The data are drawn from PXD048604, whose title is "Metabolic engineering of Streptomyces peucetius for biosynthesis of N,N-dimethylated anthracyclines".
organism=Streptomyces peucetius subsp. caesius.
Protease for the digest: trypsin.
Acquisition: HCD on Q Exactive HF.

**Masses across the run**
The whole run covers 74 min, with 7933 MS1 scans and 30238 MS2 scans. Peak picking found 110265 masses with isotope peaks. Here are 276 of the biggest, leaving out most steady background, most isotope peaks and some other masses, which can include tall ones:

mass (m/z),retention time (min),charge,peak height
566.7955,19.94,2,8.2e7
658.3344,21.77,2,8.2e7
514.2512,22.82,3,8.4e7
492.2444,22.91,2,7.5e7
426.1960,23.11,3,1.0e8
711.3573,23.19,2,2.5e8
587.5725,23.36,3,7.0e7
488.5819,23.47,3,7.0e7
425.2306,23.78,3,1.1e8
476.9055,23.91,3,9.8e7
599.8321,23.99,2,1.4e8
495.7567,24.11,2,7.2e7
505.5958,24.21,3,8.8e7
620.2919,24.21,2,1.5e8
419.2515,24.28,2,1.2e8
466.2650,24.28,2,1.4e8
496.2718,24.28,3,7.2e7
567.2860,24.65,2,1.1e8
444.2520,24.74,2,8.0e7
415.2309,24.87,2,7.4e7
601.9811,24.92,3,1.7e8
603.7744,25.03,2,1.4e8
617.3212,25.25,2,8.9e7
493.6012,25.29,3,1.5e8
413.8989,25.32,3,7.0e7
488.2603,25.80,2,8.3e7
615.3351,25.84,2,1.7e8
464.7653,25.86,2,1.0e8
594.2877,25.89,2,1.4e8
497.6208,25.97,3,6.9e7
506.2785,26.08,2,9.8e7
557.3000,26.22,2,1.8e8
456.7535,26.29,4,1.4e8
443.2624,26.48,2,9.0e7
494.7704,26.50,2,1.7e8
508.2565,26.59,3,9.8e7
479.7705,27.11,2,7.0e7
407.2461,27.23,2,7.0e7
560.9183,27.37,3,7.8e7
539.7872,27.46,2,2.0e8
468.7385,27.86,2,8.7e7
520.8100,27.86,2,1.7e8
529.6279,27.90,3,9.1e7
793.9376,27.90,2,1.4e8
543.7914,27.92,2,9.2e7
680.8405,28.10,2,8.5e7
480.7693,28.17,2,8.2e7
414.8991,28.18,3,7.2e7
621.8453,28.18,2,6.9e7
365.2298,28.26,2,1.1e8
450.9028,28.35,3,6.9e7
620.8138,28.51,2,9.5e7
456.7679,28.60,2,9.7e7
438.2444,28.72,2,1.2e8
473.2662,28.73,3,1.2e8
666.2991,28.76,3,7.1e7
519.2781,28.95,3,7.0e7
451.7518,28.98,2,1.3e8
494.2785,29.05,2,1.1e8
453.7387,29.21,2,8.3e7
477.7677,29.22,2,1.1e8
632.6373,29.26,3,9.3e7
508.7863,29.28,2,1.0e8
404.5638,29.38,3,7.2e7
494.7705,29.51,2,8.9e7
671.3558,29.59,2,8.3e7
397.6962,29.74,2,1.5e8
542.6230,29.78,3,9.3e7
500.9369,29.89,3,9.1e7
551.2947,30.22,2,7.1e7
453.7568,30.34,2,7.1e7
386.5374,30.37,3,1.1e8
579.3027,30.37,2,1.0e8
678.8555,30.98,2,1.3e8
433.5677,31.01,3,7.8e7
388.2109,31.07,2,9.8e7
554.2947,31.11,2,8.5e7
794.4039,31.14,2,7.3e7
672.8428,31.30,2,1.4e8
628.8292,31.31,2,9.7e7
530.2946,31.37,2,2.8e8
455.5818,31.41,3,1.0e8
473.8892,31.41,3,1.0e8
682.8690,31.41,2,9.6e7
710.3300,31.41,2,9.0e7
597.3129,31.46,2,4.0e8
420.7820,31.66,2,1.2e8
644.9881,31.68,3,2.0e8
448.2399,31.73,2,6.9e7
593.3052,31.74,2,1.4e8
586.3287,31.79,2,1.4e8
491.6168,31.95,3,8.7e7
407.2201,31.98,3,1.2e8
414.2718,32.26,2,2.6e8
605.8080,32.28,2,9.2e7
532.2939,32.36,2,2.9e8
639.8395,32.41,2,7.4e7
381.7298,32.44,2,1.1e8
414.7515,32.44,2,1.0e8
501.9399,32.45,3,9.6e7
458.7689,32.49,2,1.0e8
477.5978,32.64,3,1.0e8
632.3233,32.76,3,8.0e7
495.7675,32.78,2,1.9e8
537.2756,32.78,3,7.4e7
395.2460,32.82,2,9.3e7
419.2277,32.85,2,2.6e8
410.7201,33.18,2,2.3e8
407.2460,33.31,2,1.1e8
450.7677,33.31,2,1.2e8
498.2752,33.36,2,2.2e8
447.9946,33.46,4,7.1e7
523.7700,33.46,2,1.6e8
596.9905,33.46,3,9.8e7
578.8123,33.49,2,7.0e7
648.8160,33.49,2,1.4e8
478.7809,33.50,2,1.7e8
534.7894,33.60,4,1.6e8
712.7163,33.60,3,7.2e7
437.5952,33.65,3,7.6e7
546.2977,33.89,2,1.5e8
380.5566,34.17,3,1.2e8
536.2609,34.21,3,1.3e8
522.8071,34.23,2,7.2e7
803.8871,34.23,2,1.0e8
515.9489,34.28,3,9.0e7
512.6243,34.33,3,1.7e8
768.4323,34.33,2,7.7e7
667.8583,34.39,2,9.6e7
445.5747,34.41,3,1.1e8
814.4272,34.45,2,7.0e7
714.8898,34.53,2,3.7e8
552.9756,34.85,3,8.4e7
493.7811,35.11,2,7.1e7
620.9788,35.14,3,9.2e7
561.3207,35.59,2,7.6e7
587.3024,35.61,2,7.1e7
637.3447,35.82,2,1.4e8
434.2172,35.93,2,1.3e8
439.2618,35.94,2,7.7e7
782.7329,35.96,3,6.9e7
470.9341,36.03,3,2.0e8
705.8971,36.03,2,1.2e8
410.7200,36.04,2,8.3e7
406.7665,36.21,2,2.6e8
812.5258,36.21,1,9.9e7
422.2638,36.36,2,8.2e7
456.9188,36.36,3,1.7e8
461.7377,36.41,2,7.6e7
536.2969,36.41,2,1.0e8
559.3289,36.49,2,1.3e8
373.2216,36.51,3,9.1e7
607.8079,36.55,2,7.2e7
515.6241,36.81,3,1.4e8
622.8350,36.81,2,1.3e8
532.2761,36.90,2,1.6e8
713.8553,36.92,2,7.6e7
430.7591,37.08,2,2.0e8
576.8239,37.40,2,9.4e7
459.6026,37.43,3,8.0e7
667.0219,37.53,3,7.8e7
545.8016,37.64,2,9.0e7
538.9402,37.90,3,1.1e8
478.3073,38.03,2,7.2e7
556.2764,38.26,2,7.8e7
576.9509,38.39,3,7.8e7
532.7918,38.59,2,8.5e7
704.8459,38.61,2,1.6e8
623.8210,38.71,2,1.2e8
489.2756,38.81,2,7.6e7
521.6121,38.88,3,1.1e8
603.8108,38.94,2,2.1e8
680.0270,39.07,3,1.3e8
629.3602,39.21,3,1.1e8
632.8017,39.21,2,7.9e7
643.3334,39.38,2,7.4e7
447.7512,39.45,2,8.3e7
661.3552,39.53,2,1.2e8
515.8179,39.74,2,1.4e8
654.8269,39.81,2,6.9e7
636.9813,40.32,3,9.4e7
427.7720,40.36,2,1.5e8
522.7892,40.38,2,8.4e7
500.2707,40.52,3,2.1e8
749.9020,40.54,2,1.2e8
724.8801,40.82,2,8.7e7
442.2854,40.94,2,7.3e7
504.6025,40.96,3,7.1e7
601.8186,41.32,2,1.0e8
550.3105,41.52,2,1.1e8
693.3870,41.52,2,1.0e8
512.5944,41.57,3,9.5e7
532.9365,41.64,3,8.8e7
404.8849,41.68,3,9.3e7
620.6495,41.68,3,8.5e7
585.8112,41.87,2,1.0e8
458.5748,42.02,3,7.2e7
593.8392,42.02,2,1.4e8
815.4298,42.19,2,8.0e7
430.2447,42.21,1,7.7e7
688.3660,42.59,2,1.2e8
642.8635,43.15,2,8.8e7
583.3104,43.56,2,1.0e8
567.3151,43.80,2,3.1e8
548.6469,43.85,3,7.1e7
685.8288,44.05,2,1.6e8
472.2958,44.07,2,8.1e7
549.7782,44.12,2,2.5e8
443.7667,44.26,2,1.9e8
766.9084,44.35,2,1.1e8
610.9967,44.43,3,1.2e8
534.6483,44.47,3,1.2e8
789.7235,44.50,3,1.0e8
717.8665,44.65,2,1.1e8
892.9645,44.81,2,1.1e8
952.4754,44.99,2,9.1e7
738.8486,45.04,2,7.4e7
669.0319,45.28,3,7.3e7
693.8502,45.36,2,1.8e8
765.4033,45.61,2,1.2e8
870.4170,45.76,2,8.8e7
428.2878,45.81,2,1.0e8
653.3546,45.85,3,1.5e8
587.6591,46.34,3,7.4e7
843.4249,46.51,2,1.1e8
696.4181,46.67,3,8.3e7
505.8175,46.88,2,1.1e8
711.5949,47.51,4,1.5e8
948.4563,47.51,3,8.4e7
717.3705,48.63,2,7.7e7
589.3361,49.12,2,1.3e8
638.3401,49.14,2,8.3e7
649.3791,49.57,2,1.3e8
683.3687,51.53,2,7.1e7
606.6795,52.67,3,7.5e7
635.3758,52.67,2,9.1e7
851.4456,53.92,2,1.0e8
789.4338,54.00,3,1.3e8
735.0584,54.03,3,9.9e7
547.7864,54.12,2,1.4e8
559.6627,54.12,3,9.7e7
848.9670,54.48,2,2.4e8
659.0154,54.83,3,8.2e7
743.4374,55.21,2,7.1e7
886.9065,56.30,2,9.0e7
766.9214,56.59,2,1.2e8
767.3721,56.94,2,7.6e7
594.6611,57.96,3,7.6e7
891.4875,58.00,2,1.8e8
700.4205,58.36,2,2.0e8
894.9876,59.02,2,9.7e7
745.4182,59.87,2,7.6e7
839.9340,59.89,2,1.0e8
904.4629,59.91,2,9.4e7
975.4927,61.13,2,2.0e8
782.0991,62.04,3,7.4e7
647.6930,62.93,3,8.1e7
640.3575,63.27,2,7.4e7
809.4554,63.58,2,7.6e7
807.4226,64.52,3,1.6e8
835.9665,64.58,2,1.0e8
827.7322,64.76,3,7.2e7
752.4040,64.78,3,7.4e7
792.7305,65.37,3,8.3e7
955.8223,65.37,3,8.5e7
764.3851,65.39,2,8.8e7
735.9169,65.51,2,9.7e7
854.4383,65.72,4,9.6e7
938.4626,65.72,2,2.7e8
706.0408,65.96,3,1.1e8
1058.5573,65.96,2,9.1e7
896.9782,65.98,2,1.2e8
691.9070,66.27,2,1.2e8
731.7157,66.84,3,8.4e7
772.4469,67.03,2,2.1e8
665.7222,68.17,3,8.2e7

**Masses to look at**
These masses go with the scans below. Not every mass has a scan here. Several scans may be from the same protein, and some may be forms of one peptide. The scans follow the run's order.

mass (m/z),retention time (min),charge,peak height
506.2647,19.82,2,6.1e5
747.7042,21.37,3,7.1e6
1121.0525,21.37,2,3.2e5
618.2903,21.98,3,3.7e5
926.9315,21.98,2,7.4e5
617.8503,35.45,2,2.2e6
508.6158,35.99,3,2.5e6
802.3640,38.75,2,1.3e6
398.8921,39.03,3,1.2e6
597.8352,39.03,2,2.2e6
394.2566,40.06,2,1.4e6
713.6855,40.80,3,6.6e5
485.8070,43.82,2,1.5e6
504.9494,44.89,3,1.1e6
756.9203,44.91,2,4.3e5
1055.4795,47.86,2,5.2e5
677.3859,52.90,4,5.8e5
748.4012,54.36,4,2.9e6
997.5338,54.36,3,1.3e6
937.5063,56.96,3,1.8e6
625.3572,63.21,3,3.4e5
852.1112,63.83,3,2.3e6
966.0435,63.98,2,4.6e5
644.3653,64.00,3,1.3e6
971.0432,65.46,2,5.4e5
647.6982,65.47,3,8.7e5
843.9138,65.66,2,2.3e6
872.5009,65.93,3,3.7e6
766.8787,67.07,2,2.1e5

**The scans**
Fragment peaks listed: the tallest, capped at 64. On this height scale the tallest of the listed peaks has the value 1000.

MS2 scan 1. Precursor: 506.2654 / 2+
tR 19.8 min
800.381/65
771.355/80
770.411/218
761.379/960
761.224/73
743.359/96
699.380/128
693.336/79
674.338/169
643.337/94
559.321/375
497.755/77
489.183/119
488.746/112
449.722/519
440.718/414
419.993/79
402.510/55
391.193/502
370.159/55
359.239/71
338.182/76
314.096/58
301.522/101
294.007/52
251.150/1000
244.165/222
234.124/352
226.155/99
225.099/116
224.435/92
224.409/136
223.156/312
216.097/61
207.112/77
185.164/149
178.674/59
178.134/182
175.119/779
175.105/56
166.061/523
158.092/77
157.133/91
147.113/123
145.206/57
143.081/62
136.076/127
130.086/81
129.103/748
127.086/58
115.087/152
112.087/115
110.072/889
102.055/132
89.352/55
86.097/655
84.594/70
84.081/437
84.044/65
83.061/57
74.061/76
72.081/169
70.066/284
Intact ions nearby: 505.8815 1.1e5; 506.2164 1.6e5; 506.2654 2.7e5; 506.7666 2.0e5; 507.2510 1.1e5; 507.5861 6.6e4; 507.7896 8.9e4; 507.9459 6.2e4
Annotation:
251.150  b2
761.379  y7
110.072  imm(H)
175.119  y1
86.097  imm(L/I)
449.722  y8(2+)
440.718  y8-H2O(2+)
559.321  y5
223.156  a2
674.338  y6
102.055  imm(E)
225.099  int HS
112.087  imm(R-NH3)
743.359  y7-H2O
158.092  y1-NH3
497.755  prec-NH3(2+)
338.182  b3
359.239  y3
84.044  imm(E-H2O)
Proposed peptide: LHSDAELAR [99%]

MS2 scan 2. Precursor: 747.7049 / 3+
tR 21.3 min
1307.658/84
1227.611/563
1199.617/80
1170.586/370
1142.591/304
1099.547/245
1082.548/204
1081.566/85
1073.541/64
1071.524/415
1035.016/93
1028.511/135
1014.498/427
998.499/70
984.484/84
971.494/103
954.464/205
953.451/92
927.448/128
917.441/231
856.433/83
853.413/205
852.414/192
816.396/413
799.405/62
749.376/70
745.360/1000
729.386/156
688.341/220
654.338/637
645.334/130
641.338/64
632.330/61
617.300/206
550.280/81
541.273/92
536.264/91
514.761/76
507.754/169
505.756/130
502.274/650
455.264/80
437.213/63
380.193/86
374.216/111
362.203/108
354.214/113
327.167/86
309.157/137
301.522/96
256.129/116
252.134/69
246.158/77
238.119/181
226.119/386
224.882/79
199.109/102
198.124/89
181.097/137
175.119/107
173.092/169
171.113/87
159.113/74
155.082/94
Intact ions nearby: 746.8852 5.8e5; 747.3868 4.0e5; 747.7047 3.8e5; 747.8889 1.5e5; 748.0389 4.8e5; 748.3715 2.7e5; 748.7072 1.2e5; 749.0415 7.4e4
Annotation:
745.360  y9
502.274  y6
1227.611  b15
1014.498  y12
1071.524  y13
816.396  y10
226.119  int AGP
1170.586  b14
1142.591  a14
1099.547  b13
917.441  y11
688.341  y8
617.300  y7
954.464  b11-NH3
173.092  b2
507.754  y12(2+)
181.097  int PT-H2O
309.157  y7(2+)
1028.511  b12
645.334  b7
505.756  b12-H2O(2+)
256.129  b3-H2O
374.216  y4
175.119  y1
971.494  b11
199.109  int PT
155.082  b2-H2O
1035.016  y25(2+)
541.273  b13-H2O(2+)
536.264  y13(2+)
171.113  int PT-CO
327.167  int PSAA
984.484  y24(2+)
550.280  b13(2+)
1199.617  a15
246.158  y2
514.761  b12(2+)
Proposed peptide: TATGSARPSAAGAAGPTAGADGAGAAR [99%]

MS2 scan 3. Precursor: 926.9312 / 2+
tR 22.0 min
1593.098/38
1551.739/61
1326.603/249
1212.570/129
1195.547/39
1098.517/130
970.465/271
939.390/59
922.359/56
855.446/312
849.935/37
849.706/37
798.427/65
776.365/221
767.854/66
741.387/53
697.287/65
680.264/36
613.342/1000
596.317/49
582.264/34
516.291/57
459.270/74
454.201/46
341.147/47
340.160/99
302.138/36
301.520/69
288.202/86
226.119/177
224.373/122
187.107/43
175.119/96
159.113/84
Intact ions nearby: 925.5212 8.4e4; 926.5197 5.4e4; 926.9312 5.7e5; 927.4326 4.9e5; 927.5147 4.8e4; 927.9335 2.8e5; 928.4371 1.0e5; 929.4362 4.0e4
Annotation:
613.342  y6
855.446  y9
970.465  y10
1326.603  y13
776.365  y15(2+)
226.119  int PQ
1098.517  y11
1212.570  y12
340.160  int PQN
175.119  y1
288.202  y2
159.113  a2
459.270  y4
767.854  y15-NH3(2+)
697.287  int PQNNQD
798.427  y8
1551.739  y15
516.291  y5
741.387  y7
596.317  y6-NH3
341.147  int DPQ
454.201  int PQNN
187.107  b2
1195.547  y12-NH3
302.138  b3
582.264  int PQNNQ
Proposed peptide: SVDPQNNQDGGQPGGNIR [99%]

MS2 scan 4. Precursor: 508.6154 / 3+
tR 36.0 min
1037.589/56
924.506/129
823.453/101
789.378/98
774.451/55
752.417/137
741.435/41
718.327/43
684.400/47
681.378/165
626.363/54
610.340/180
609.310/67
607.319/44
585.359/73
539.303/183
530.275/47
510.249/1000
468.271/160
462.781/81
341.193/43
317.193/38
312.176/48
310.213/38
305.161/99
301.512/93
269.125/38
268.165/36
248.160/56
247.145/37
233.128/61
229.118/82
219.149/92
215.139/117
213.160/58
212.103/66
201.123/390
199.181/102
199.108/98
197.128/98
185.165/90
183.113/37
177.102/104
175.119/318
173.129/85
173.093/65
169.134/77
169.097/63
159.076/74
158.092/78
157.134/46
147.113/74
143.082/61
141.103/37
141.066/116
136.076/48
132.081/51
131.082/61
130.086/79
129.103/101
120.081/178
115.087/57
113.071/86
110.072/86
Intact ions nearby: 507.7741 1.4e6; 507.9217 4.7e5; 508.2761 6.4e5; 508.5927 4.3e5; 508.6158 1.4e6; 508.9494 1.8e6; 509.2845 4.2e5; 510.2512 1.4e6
Annotation:
175.119  y1
539.303  y5
610.340  y6
681.378  y7
468.271  y4
752.417  y8
924.506  y10
141.066  b2-H2O
823.453  y9
110.072  imm(H)
158.092  y1-NH3
159.076  b2
131.082  a2
1037.589  y11
312.176  y2
341.193  y7(2+)
269.125  b3-H2O
Proposed peptide: GTQTVLTAAAAAGVHR [99%]

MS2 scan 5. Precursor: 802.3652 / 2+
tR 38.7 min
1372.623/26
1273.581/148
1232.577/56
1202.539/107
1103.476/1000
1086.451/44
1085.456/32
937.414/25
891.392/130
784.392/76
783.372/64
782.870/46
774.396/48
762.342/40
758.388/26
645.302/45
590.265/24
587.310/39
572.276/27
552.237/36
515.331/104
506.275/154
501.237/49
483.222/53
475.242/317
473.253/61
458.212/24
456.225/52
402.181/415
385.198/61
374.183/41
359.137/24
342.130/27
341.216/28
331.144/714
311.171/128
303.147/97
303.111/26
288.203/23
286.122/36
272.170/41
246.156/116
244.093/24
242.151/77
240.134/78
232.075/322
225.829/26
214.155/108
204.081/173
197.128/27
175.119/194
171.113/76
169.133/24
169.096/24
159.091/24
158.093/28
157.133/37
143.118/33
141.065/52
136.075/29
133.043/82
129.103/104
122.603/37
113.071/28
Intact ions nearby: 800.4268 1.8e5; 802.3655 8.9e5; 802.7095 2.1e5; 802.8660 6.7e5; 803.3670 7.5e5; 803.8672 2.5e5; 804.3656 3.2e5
Annotation:
1103.476  y10
331.144  b3
402.181  b4
232.075  b2
475.242  y4
175.119  y1
204.081  a2
1273.581  y12
891.392  y8
1202.539  y11
303.147  a3
133.043  a1
242.151  int AVA
171.113  int AV
1086.451  y10-NH3
374.183  a4
762.342  y7
552.237  y10(2+)
143.118  int AV-CO
1085.456  y10-H2O
158.093  y1-NH3
341.216  int AVAV
342.130  int PDE
197.128  int VP
244.093  int ADG
159.091  imm(W)
590.265  y5
458.212  y4-NH3
169.133  int VP-CO
Proposed peptide: C[+57.0215]AVAVPDETADGGWR [99%]

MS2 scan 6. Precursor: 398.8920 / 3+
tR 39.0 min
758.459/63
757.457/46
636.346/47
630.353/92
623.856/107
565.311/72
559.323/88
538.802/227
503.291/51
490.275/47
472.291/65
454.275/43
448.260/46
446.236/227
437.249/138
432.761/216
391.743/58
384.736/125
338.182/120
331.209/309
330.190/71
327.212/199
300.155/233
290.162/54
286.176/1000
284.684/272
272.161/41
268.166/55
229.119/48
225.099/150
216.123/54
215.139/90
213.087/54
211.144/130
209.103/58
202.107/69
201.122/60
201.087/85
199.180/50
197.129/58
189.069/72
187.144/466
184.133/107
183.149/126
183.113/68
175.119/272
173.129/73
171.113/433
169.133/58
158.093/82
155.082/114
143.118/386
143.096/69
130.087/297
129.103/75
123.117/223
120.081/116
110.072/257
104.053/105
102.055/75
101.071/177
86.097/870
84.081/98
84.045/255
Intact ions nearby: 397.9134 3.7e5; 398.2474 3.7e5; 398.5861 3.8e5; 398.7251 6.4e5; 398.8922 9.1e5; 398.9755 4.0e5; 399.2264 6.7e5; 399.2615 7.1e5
Annotation:
86.097  imm(L/I)
331.209  y3
175.119  y1
110.072  imm(H)
84.045  imm(Q-NH3)
300.155  int ALD
446.236  y4
101.071  imm(Q)
225.099  b2
437.249  b4
338.182  b3
630.353  y6
559.323  y5
158.093  y1-NH3
565.311  b5
636.346  b6
Proposed peptide: HSLVQALDGVR [99%]

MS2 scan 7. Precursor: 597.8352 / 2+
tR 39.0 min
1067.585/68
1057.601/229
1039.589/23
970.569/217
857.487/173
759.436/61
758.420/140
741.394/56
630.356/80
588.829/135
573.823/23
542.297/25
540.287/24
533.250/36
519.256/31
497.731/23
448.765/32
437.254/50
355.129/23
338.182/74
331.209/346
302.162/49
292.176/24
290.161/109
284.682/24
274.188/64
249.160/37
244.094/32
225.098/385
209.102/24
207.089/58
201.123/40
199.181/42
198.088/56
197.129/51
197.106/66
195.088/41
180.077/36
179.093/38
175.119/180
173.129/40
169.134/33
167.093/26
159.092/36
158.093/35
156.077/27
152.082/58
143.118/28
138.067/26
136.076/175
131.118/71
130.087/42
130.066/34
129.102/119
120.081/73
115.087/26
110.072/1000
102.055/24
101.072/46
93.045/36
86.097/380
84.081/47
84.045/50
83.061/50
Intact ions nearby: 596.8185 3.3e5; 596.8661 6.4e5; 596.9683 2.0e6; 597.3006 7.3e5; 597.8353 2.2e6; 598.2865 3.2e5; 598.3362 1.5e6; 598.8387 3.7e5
The same neutral mass as scan 6, in a different charge state and at about the same time. Shared peaks include that scan's b2, b3, b4, y1, y3 and y6.
Annotation:
110.072  imm(H)
225.098  b2
86.097  imm(L/I)
331.209  y3
1057.601  y10
970.569  y9
175.119  y1
857.487  y8
758.420  y7
588.829  prec-H2O(2+)
630.356  y6
338.182  b3
197.106  a2
274.188  y2
207.089  b2-H2O
741.394  y7-NH3
84.045  imm(Q-NH3)
437.254  b4
101.072  imm(Q)
173.129  int SL-CO
201.123  int SL
158.093  y1-NH3
542.297  y5-NH3
1039.589  y10-H2O
Proposed peptide: HSLVQALDGVR [99%]

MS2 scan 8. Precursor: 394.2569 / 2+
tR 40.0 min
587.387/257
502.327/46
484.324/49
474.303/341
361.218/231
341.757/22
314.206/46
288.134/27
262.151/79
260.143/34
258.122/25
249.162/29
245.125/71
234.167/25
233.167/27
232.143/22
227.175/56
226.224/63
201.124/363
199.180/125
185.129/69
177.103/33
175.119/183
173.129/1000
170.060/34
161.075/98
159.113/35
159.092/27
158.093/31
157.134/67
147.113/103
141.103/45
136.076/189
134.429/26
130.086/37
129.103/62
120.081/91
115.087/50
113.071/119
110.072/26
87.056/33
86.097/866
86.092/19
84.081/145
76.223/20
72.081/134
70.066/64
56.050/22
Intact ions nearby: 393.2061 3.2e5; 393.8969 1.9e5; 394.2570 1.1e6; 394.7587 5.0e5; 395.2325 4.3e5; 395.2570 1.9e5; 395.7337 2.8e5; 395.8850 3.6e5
Annotation:
173.129  a2
86.097  imm(L/I)
201.124  b2
474.303  y4
587.387  y5
361.218  y3
175.119  y1
72.081  imm(V)
199.180  int LL-CO
262.151  y2
245.125  y2-NH3
227.175  int LL
314.206  b3
158.093  y1-NH3
Proposed peptide: SLLLVSR [99%]

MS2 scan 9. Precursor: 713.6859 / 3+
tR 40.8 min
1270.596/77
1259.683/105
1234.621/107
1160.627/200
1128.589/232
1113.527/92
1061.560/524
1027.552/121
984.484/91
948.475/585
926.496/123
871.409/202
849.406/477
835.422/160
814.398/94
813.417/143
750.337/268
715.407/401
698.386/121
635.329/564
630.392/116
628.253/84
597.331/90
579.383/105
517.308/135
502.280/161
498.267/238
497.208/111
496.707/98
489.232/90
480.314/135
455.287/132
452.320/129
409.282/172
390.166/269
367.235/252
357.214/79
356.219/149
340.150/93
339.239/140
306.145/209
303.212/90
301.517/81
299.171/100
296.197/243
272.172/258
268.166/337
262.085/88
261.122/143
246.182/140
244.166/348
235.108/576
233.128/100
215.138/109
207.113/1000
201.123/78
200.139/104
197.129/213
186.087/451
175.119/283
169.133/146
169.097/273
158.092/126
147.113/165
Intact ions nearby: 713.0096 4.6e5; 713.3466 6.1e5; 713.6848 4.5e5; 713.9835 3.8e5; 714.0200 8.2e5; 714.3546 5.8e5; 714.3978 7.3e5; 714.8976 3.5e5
Annotation:
207.113  a2
235.108  b2
390.166  int EPY
306.145  b3
147.113  y1
835.422  y7
246.182  y2
1234.621  y12
489.232  int PYEV
357.214  y3-H2O
Proposed peptide: AYAYAVEHGATGIAEPYEVK [90%]
Another precursor seems to contribute: APVVLVVDASSQSR/2 at m/z 714.40, with b2 169.097, y1 175.119, b3 268.166, b4 367.235, b6 579.383, y7 750.337, y8 849.406, y9 948.475, y10 1061.560, y11 1160.627

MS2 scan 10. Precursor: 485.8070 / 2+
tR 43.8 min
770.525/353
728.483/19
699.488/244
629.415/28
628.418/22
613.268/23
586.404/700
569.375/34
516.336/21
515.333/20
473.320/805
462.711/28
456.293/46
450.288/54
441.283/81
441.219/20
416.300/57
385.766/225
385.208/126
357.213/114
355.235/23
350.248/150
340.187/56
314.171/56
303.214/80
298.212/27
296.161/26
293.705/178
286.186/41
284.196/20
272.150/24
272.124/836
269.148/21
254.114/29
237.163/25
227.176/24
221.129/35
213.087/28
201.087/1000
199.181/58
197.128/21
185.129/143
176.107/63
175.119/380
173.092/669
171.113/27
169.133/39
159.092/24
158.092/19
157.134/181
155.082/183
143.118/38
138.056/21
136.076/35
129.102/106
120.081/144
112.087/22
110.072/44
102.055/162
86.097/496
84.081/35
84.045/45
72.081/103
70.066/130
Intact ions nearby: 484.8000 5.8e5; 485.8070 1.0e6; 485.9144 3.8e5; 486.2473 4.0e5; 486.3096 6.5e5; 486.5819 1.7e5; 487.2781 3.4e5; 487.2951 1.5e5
Annotation:
201.087  b2
473.320  y4
586.404  y5
173.092  a2
86.097  imm(L/I)
770.525  y7
385.766  y7(2+)
157.134  int LA-CO
293.705  y5(2+)
102.055  imm(E)
185.129  int LA
385.208  b4
357.213  a4
129.102  y1-H2O
441.283  y8-H2O(2+)
303.214  y2
199.181  int II-CO
314.171  b3
450.288  y8(2+)
456.293  y4-NH3
84.045  imm(E-H2O)
286.186  y2-NH3
143.118  int IG-CO
84.081  imm(K-NH3)
569.375  y5-NH3
171.113  int IG
298.212  int LAI
296.161  b3-H2O
237.163  y4(2+)
227.176  int II
355.235  int AIIG
112.087  imm(R-NH3)
284.196  int IIG
Proposed peptide: AELAIIGRK [75%]

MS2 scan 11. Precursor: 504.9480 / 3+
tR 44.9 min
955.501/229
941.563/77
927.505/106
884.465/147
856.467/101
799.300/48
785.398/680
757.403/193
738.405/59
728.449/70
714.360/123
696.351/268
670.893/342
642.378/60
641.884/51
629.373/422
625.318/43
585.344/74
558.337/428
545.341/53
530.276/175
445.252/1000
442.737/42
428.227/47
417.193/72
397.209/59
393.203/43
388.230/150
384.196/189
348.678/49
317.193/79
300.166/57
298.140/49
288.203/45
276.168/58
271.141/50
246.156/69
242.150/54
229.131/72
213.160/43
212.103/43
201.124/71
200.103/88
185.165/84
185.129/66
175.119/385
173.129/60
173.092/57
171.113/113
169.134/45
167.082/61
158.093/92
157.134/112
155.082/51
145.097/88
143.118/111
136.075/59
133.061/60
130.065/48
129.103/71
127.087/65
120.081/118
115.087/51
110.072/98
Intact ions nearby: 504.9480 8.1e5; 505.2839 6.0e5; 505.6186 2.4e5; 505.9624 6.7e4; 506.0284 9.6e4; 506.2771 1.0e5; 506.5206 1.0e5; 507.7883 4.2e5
Annotation:
445.252  y5
785.398  b7
558.337  y6
629.373  y7
175.119  y1
696.351  b6-H2O
955.501  b9
757.403  a7
384.196  b7-H2O(2+)
530.276  b4
388.230  y4
884.465  b8
714.360  b6
171.113  int AV
157.134  int AL-CO
143.118  int AV-CO
927.505  a9
856.467  a8
158.093  y1-NH3
200.103  int GAA
317.193  y3
417.193  b3
229.131  y2-NH3
246.156  y2
185.129  int AL
300.166  y3-NH3
242.150  int AVA
271.141  int GAAA
348.678  b6-H2O(2+)
428.227  y5-NH3
393.203  b7(2+)
442.737  b8(2+)
Proposed peptide: RMELPSAVALGAAAR [99%]

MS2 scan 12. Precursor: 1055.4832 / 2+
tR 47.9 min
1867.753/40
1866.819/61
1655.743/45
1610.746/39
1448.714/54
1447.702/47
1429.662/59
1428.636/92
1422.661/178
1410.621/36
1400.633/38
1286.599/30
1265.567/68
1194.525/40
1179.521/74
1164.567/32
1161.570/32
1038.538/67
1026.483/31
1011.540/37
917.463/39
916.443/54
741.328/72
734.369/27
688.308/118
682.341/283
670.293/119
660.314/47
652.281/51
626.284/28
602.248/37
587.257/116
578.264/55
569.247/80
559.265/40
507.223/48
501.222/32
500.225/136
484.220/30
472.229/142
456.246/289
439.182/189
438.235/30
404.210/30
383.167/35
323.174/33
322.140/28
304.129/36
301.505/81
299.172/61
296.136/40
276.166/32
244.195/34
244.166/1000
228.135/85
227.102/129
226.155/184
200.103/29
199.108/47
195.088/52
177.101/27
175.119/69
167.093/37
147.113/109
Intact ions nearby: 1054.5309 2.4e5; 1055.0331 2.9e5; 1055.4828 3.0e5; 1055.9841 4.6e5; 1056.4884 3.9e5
Annotation:
244.166  y2
456.246  y4
682.341  y6
439.182  int PEPD
226.155  y2-H2O
1422.661  y12
472.229  a5
500.225  b5
227.102  int PE
670.293  b7-H2O
688.308  b7
587.257  b6
147.113  y1
1428.636  b13
569.247  b6-H2O
741.328  int PFFDAY
1265.567  b12
1866.819  b17
578.264  int PFFDA
916.443  y8
195.088  int GH
507.223  int PFFD
660.314  a7
199.108  int TP
296.136  int TGH
1194.525  b11
559.265  a6
1610.746  y14
1400.633  a13
167.093  int GH-CO
1410.621  b13-H2O
383.167  int TGHS
438.235  y4-H2O
177.101  a2
Proposed peptide: GFTGHSTPFFDAYPEPDPK [99%]

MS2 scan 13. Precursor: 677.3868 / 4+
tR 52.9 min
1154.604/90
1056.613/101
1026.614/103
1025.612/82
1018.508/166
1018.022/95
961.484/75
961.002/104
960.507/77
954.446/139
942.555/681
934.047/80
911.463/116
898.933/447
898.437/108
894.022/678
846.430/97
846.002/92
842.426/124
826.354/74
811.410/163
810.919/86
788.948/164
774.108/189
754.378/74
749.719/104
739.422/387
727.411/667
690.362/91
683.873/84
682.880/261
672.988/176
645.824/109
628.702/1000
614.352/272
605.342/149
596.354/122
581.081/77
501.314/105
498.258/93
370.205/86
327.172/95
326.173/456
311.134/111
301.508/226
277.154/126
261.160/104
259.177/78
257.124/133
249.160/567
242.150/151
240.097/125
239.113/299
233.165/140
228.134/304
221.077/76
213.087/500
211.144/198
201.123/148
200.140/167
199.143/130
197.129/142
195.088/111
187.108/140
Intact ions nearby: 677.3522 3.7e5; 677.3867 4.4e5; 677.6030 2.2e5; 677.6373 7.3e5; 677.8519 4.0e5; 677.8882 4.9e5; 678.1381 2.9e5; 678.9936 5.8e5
Annotation:
628.702  y19(3+)
942.555  y19(2+)
894.022  y18(2+)
326.173  int PDL
739.422  y15(2+)
228.134  int GAV
614.352  y13(2+)
682.880  y14(2+)
788.948  y16(2+)
242.150  b3
605.342  y13-H2O(2+)
596.354  y18(3+)
1056.613  y21(2+)
498.258  b5
370.205  b4
934.047  y19-NH3(2+)
Proposed peptide: AAVQQPDLPPLVLHGSAGAVAAQALRR [90%]

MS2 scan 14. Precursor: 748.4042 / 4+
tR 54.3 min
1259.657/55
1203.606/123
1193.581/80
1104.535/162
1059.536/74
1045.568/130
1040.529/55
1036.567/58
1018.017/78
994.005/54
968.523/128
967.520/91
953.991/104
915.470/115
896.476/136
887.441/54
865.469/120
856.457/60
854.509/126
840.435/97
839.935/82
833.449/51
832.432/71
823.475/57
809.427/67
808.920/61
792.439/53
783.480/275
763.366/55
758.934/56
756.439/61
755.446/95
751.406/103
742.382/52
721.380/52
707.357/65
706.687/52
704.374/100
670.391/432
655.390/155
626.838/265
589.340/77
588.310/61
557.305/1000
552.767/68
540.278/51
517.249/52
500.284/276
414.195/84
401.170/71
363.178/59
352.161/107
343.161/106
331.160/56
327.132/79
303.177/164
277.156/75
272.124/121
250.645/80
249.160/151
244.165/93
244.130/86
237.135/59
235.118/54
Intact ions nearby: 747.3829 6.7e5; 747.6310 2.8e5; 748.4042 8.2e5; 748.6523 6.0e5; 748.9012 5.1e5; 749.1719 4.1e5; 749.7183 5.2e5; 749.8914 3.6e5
Annotation:
557.305  y5
670.391  y6
500.284  y4
783.480  y7
1104.535  b12
249.160  a2
896.476  b18(2+)
854.509  y8
1203.606  b13
953.991  b19(2+)
704.374  int PHQLID
840.435  b17(2+) iso1
244.130  int DK
839.935  b17(2+)
250.645  y4(2+)
1018.017  b20(2+)
277.156  b2
1059.536  b21-H2O(2+)
401.170  int LDGD
552.767  b12(2+)
363.178  int PHQ
763.366  b7
235.118  int PH
517.249  b11(2+)
540.278  y5-NH3
Proposed peptide: YLDGDKAGAAAAVPHQLIDQTALLGPVER picked at isotope +1 [99%]

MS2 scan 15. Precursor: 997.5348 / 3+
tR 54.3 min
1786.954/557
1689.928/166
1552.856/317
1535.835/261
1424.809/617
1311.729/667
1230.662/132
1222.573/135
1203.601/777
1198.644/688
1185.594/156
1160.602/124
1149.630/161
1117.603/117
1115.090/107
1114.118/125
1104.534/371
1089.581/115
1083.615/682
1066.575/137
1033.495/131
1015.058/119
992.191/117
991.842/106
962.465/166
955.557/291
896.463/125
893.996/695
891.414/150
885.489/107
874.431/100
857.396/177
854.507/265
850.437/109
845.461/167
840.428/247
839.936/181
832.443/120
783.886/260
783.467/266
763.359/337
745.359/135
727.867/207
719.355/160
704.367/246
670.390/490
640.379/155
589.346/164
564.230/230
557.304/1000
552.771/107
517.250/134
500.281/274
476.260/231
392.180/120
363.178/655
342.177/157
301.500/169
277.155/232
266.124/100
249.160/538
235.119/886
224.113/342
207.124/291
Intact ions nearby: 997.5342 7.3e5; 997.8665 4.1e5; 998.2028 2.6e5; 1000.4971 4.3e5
Annotation:
557.304  y5
235.119  int PH
1203.601  b13
893.996  y16(2+)
1198.644  y11
1083.615  y10
1311.729  y12
363.178  int PHQ
1424.809  y13
1786.954  y16
249.160  a2
670.390  y6
1104.534  b12
763.359  b7
1552.856  y14
207.124  int PH-CO
955.557  y9
500.281  y4
783.467  y7
854.507  y8
1535.835  y14-NH3
277.155  b2
476.260  int PHQL
564.230  b5
839.936  b17(2+)
845.461  y15(2+)
962.465  b10
1689.928  y15
589.346  int PHQLI
1149.630  y23(2+)
719.355  b15(2+)
1185.594  b13-H2O
891.414  b9
1066.575  y10-NH3
745.359  b7-H2O
517.250  b11(2+)
1033.495  b11
896.463  b18(2+)
1114.118  y22(2+)
1160.602  b23(2+)
392.180  b3
552.771  b12(2+)
885.489  y16-NH3(2+)
266.124  int HQ
Proposed peptide: YLDGDKAGAAAAVPHQLIDQTALLGPVER picked at isotope +1 [99%]

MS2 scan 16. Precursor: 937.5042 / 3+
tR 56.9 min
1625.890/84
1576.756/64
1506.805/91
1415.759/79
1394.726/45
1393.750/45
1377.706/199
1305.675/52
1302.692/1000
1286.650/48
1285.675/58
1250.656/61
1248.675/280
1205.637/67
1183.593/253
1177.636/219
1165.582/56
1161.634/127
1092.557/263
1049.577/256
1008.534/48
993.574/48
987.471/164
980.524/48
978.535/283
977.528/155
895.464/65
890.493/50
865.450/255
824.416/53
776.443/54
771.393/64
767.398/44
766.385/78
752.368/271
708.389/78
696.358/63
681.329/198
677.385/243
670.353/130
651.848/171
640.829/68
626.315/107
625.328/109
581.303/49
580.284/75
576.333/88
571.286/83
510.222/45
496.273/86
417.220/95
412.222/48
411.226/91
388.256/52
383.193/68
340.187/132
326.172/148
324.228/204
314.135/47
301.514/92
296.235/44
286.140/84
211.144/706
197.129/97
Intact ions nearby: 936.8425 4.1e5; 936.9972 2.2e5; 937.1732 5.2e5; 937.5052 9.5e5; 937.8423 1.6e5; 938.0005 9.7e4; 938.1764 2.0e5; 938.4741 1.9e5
Annotation:
1302.692  y13
211.144  int PL
978.535  y10 iso1
1092.557  y11
1183.593  b12
677.385  y7
324.228  int PLL
651.848  y13(2+)
987.471  b10
977.528  y10
326.172  int EPV
670.353  b7
626.315  int PIDSNV
197.129  int PV
1506.805  b15
576.333  y6
286.140  b6(2+)
1625.890  y16
571.286  b6
1415.759  y14
708.389  y14(2+)
640.829  b13(2+)
1205.637  y12
771.393  b8
1285.675  y13-NH3
1165.582  b12-H2O
776.443  y8
388.256  y4
890.493  y9
1008.534  b20-NH3(2+)
314.135  int SEP
1393.750  b14
Proposed peptide: DGKGNVVTSEPVPLLPIDSNVTSTGAIK picked at isotope +2 [90%]

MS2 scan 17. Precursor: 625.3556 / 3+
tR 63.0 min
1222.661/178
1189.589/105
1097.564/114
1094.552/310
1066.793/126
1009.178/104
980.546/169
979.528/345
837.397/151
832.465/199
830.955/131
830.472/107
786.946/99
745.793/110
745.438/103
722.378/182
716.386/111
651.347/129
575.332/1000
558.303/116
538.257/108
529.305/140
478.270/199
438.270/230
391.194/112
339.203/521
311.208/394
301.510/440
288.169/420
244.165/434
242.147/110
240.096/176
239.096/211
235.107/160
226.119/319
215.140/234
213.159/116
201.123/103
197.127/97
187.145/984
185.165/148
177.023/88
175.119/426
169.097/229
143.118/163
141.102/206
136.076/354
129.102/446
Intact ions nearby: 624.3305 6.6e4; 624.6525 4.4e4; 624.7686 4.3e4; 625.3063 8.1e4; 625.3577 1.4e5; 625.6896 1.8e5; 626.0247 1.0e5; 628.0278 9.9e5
Annotation:
575.332  y5
187.145  a2
339.203  int LPAG
175.119  y1
288.169  y5(2+)
979.528  y9
226.119  int PAG
1094.552  y10
215.140  b2
438.270  int PAGLV
169.097  int PA
141.102  int PA-CO
478.270  y4
832.465  y8
1222.661  y11
235.107  int FS
185.165  int LV-CO
558.303  y5-NH3
213.159  int LV
830.472  y16(2+)
745.438  y7
197.127  b2-H2O
Proposed peptide: TLPAGLVKDFSGLPGFVR [99%]

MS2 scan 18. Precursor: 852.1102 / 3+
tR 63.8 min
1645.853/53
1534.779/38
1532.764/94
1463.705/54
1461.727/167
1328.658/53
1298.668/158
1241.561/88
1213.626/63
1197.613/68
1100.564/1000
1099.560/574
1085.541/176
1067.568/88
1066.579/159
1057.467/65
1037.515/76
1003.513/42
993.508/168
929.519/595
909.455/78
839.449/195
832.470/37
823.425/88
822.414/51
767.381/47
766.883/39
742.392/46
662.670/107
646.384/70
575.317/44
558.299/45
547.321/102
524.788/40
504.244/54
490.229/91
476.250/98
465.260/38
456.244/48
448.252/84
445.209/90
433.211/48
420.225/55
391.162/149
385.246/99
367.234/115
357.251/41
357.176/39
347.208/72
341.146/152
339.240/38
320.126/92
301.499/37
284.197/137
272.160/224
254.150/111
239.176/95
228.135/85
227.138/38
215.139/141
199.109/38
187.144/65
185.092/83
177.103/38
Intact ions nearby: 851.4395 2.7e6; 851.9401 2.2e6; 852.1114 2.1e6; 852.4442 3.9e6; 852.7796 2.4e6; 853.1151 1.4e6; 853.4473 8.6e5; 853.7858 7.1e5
Annotation:
929.519  y8
272.160  int GLT
1085.541  y20(2+)
993.508  y18(2+)
1461.727  y12
1066.579  y9
1298.668  y11
341.146  int PAGD
284.197  b3
367.234  b4-H2O
254.150  int GLT-H2O
547.321  y5
385.246  b4
1532.764  y13
823.425  y14(2+)
448.252  y4
909.455  b10
646.384  y6
1197.613  y10
1645.853  y14
767.381  y13(2+) iso1
357.251  a4
524.788  y9-H2O(2+)
766.883  y13(2+)
357.176  int AGDL
465.260  y8(2+)
832.470  y7
Proposed peptide: IGLTPSPAGDLAYTMHPWVVSVSR [99%]

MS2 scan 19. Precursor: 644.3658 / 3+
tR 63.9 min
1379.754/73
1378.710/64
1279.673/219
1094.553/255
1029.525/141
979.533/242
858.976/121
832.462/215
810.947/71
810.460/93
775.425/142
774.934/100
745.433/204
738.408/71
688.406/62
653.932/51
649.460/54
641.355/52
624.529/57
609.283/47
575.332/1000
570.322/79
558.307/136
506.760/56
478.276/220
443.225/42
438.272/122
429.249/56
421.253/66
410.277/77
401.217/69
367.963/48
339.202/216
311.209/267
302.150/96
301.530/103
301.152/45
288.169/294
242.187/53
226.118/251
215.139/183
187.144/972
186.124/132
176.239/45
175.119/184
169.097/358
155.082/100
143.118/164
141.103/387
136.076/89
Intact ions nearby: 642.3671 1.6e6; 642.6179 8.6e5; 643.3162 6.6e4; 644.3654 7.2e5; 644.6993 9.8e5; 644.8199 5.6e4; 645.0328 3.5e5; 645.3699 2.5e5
Relative to scan 17, this peptide measures about 57.03 Da heavier. Shared peaks include that scan's y1, y4, y5, y5(2+), y7, y8, y9 and y10. Shifted by that mass, divided by the ion's charge: that scan's y11 to 1279.673, y16(2+) to 858.976.
Annotation:
575.332  y5
187.144  a2
141.103  int PA-CO
169.097  int PA
288.169  y5(2+)
1094.553  y10
226.118  int PAG
979.533  y9
478.276  y4
1279.673  y11
339.202  int LPAG
832.462  y8
745.433  y7
175.119  y1
215.139  b2
558.307  y5-NH3
438.272  int PAGLV
858.976  y16(2+)
774.934  y14(2+)
155.082  int PG
302.150  int PGF
810.460  y15(2+)
401.217  int PGFV
421.253  y3
688.406  y6
301.152  int K[+57.0215]D
Proposed peptide: TLPAGLVK[+57.0215]DFSGLPGFVR [90%]

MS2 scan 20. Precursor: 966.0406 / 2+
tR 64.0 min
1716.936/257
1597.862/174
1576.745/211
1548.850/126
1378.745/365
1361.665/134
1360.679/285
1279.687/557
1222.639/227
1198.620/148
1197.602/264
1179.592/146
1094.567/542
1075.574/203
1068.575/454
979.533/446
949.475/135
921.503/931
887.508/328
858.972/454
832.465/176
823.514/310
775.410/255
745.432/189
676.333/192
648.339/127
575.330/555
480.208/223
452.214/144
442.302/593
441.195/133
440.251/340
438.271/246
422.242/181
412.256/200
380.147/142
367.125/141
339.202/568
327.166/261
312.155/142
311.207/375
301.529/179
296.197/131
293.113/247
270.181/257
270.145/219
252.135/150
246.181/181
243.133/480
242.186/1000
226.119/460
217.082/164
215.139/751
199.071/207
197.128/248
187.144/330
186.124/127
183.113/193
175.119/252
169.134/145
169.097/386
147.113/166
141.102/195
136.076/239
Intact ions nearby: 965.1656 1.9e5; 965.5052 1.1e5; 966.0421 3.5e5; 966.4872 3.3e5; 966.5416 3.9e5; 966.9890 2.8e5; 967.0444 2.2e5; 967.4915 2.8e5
The same neutral mass as scan 19, in a different charge state and at about the same time. The peaks in common include scan 19's y1, y5, y7, y8, y9, y10, y11 and y16(2+).
Annotation:
215.139  b2
339.202  int LPAG
1279.687  y11
575.330  y5
1094.567  y10
226.119  int PAG
858.972  y16(2+)
979.533  y9
1378.745  y12
440.251  b5
187.144  a2
270.181  int GLV
1716.936  y16
175.119  y1
197.128  b2-H2O
438.271  int PAGLV
412.256  a5
745.432  y7
422.242  b5-H2O
832.465  y8
1548.850  y14
Proposed peptide: TLPAGLVK[+57.0215]DFSGLPGFVR [75%]

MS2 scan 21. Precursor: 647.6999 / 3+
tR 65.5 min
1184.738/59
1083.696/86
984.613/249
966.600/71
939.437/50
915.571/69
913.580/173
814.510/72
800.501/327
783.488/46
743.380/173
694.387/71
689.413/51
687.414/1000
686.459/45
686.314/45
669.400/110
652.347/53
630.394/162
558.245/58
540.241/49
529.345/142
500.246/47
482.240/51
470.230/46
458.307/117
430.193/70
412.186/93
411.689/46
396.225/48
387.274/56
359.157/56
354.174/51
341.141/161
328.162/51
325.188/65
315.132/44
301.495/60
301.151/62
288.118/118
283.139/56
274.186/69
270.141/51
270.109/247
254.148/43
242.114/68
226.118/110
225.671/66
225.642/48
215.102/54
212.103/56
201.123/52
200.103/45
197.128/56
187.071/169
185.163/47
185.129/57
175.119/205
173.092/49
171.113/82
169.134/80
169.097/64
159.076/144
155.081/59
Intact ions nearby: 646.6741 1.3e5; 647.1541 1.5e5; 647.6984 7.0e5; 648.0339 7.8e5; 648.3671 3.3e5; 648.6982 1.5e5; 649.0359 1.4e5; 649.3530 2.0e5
Annotation:
687.414  y7
800.501  y8
984.613  y10
270.109  b3-H2O
175.119  y1
913.580  y9
187.071  b2
630.394  y6
341.141  b4-H2O
159.076  a2
529.345  y5
288.118  b3
458.307  y4
669.400  y7-H2O
412.186  b5-H2O
1083.696  y11
171.113  int VA
966.600  y10-H2O
430.193  b5
274.186  y2
301.151  int TAAG
1184.738  y12
155.081  int AT-H2O
558.245  b7
185.129  int AL
359.157  b4
387.274  y3
201.123  int TV
939.437  b12-H2O
540.241  b7-H2O
173.092  int AT
686.314  b9
200.103  int AAG
Proposed peptide: DATAAGAAGATVALLGTAALVR [99%]

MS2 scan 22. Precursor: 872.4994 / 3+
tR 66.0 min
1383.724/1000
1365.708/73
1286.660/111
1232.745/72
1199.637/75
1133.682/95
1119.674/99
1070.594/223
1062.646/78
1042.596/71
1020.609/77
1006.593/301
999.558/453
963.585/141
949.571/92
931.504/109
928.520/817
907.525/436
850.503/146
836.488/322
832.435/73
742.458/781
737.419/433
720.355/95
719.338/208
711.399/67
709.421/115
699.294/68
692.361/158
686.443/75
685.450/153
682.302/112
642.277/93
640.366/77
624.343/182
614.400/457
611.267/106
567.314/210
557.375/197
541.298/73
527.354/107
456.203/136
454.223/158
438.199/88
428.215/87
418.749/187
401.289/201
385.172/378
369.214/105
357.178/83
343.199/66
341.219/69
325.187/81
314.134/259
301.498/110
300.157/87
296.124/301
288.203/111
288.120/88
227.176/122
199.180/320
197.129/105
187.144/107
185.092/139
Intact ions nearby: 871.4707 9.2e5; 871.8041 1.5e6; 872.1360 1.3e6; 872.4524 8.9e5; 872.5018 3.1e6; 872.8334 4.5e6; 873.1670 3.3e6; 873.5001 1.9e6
Annotation:
1383.724  y15
928.520  y10
742.458  y8
614.400  y6
999.558  y11
385.172  int PSEA
199.180  a2
296.124  int PSE-H2O
314.134  int PSE
1070.594  y12
567.314  int PVGAEL
401.289  y3
557.375  y5
692.361  y15(2+)
850.503  b9
963.585  b10
185.092  int PS
227.176  b2
288.203  y2
1286.660  y14
197.129  int PV
1133.682  b12
288.120  int SEA
300.157  int ELG
357.178  int VGAE
325.187  int PVGA
1062.646  b11
1199.637  y13
1365.708  y15-H2O
1232.745  b13
341.219  int GLVA
Proposed peptide: LIPVGAELGLVAVPSEAAGEGAGGVLLR [98%]

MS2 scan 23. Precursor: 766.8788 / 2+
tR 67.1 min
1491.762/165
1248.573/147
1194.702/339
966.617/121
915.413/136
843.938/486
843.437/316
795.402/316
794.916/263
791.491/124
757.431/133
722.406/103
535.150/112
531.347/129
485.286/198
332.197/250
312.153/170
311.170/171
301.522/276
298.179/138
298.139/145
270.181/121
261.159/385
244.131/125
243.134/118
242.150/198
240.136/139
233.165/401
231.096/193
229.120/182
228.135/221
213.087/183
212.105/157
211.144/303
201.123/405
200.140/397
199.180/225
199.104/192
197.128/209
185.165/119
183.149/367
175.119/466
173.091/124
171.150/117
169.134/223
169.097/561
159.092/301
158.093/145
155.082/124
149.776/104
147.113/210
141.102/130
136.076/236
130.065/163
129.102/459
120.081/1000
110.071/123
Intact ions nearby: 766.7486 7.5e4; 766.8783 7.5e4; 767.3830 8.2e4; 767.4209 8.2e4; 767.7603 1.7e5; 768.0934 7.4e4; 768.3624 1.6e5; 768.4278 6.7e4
Annotation: no ion series assigned
Proposed peptide: unknown

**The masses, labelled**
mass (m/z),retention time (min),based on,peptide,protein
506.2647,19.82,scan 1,LHSDAELAR,-
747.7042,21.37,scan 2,TATGSARPSAAGAAGPTAGADGAGAAR,-
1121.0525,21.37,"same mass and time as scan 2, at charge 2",TATGSARPSAAGAAGPTAGADGAGAAR,-
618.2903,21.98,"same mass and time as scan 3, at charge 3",SVDPQNNQDGGQPGGNIR,-
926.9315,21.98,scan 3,SVDPQNNQDGGQPGGNIR,-
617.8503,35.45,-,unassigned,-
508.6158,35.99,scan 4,GTQTVLTAAAAAGVHR,SDR family oxidoreductase (A0ABY6IEY5)
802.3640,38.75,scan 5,C[+57.0215]AVAVPDETADGGWR,-
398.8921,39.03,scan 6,HSLVQALDGVR,-
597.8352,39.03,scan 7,HSLVQALDGVR,-
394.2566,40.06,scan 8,SLLLVSR,-
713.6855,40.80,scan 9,AYAYAVEHGATGIAEPYEVK,-
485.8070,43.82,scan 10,AELAIIGRK (uncertain),-
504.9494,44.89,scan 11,RMELPSAVALGAAAR,SDR family oxidoreductase (A0ABY6IEY5)
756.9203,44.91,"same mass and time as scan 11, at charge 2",RMELPSAVALGAAAR,SDR family oxidoreductase (A0ABY6IEY5)
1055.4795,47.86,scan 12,GFTGHSTPFFDAYPEPDPK,-
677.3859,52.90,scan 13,AAVQQPDLPPLVLHGSAGAVAAQALRR,-
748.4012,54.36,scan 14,YLDGDKAGAAAAVPHQLIDQTALLGPVER picked at isotope +1,-
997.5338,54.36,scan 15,YLDGDKAGAAAAVPHQLIDQTALLGPVER picked at isotope +1,-
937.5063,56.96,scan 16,DGKGNVVTSEPVPLLPIDSNVTSTGAIK picked at isotope +2,-
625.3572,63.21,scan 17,TLPAGLVKDFSGLPGFVR,-
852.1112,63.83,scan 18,IGLTPSPAGDLAYTMHPWVVSVSR,SDR family oxidoreductase (A0ABY6IEY5)
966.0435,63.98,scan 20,TLPAGLVK[+57.0215]DFSGLPGFVR (uncertain),-
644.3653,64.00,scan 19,TLPAGLVK[+57.0215]DFSGLPGFVR,-
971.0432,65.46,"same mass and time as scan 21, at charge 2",DATAAGAAGATVALLGTAALVR,SDR family oxidoreductase (A0ABY6IEY5)
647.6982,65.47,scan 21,DATAAGAAGATVALLGTAALVR,SDR family oxidoreductase (A0ABY6IEY5)
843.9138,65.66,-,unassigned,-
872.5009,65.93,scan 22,LIPVGAELGLVAVPSEAAGEGAGGVLLR,-
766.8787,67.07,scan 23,unassigned,-

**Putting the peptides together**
- Scans 4, 11, 18 and 21: 4 peptides of SDR family oxidoreductase (OGH68_24315, A0ABY6IEY5). These scans cover residues 114-129, 266-280, 284-307 and 345-366 of its 375 residues.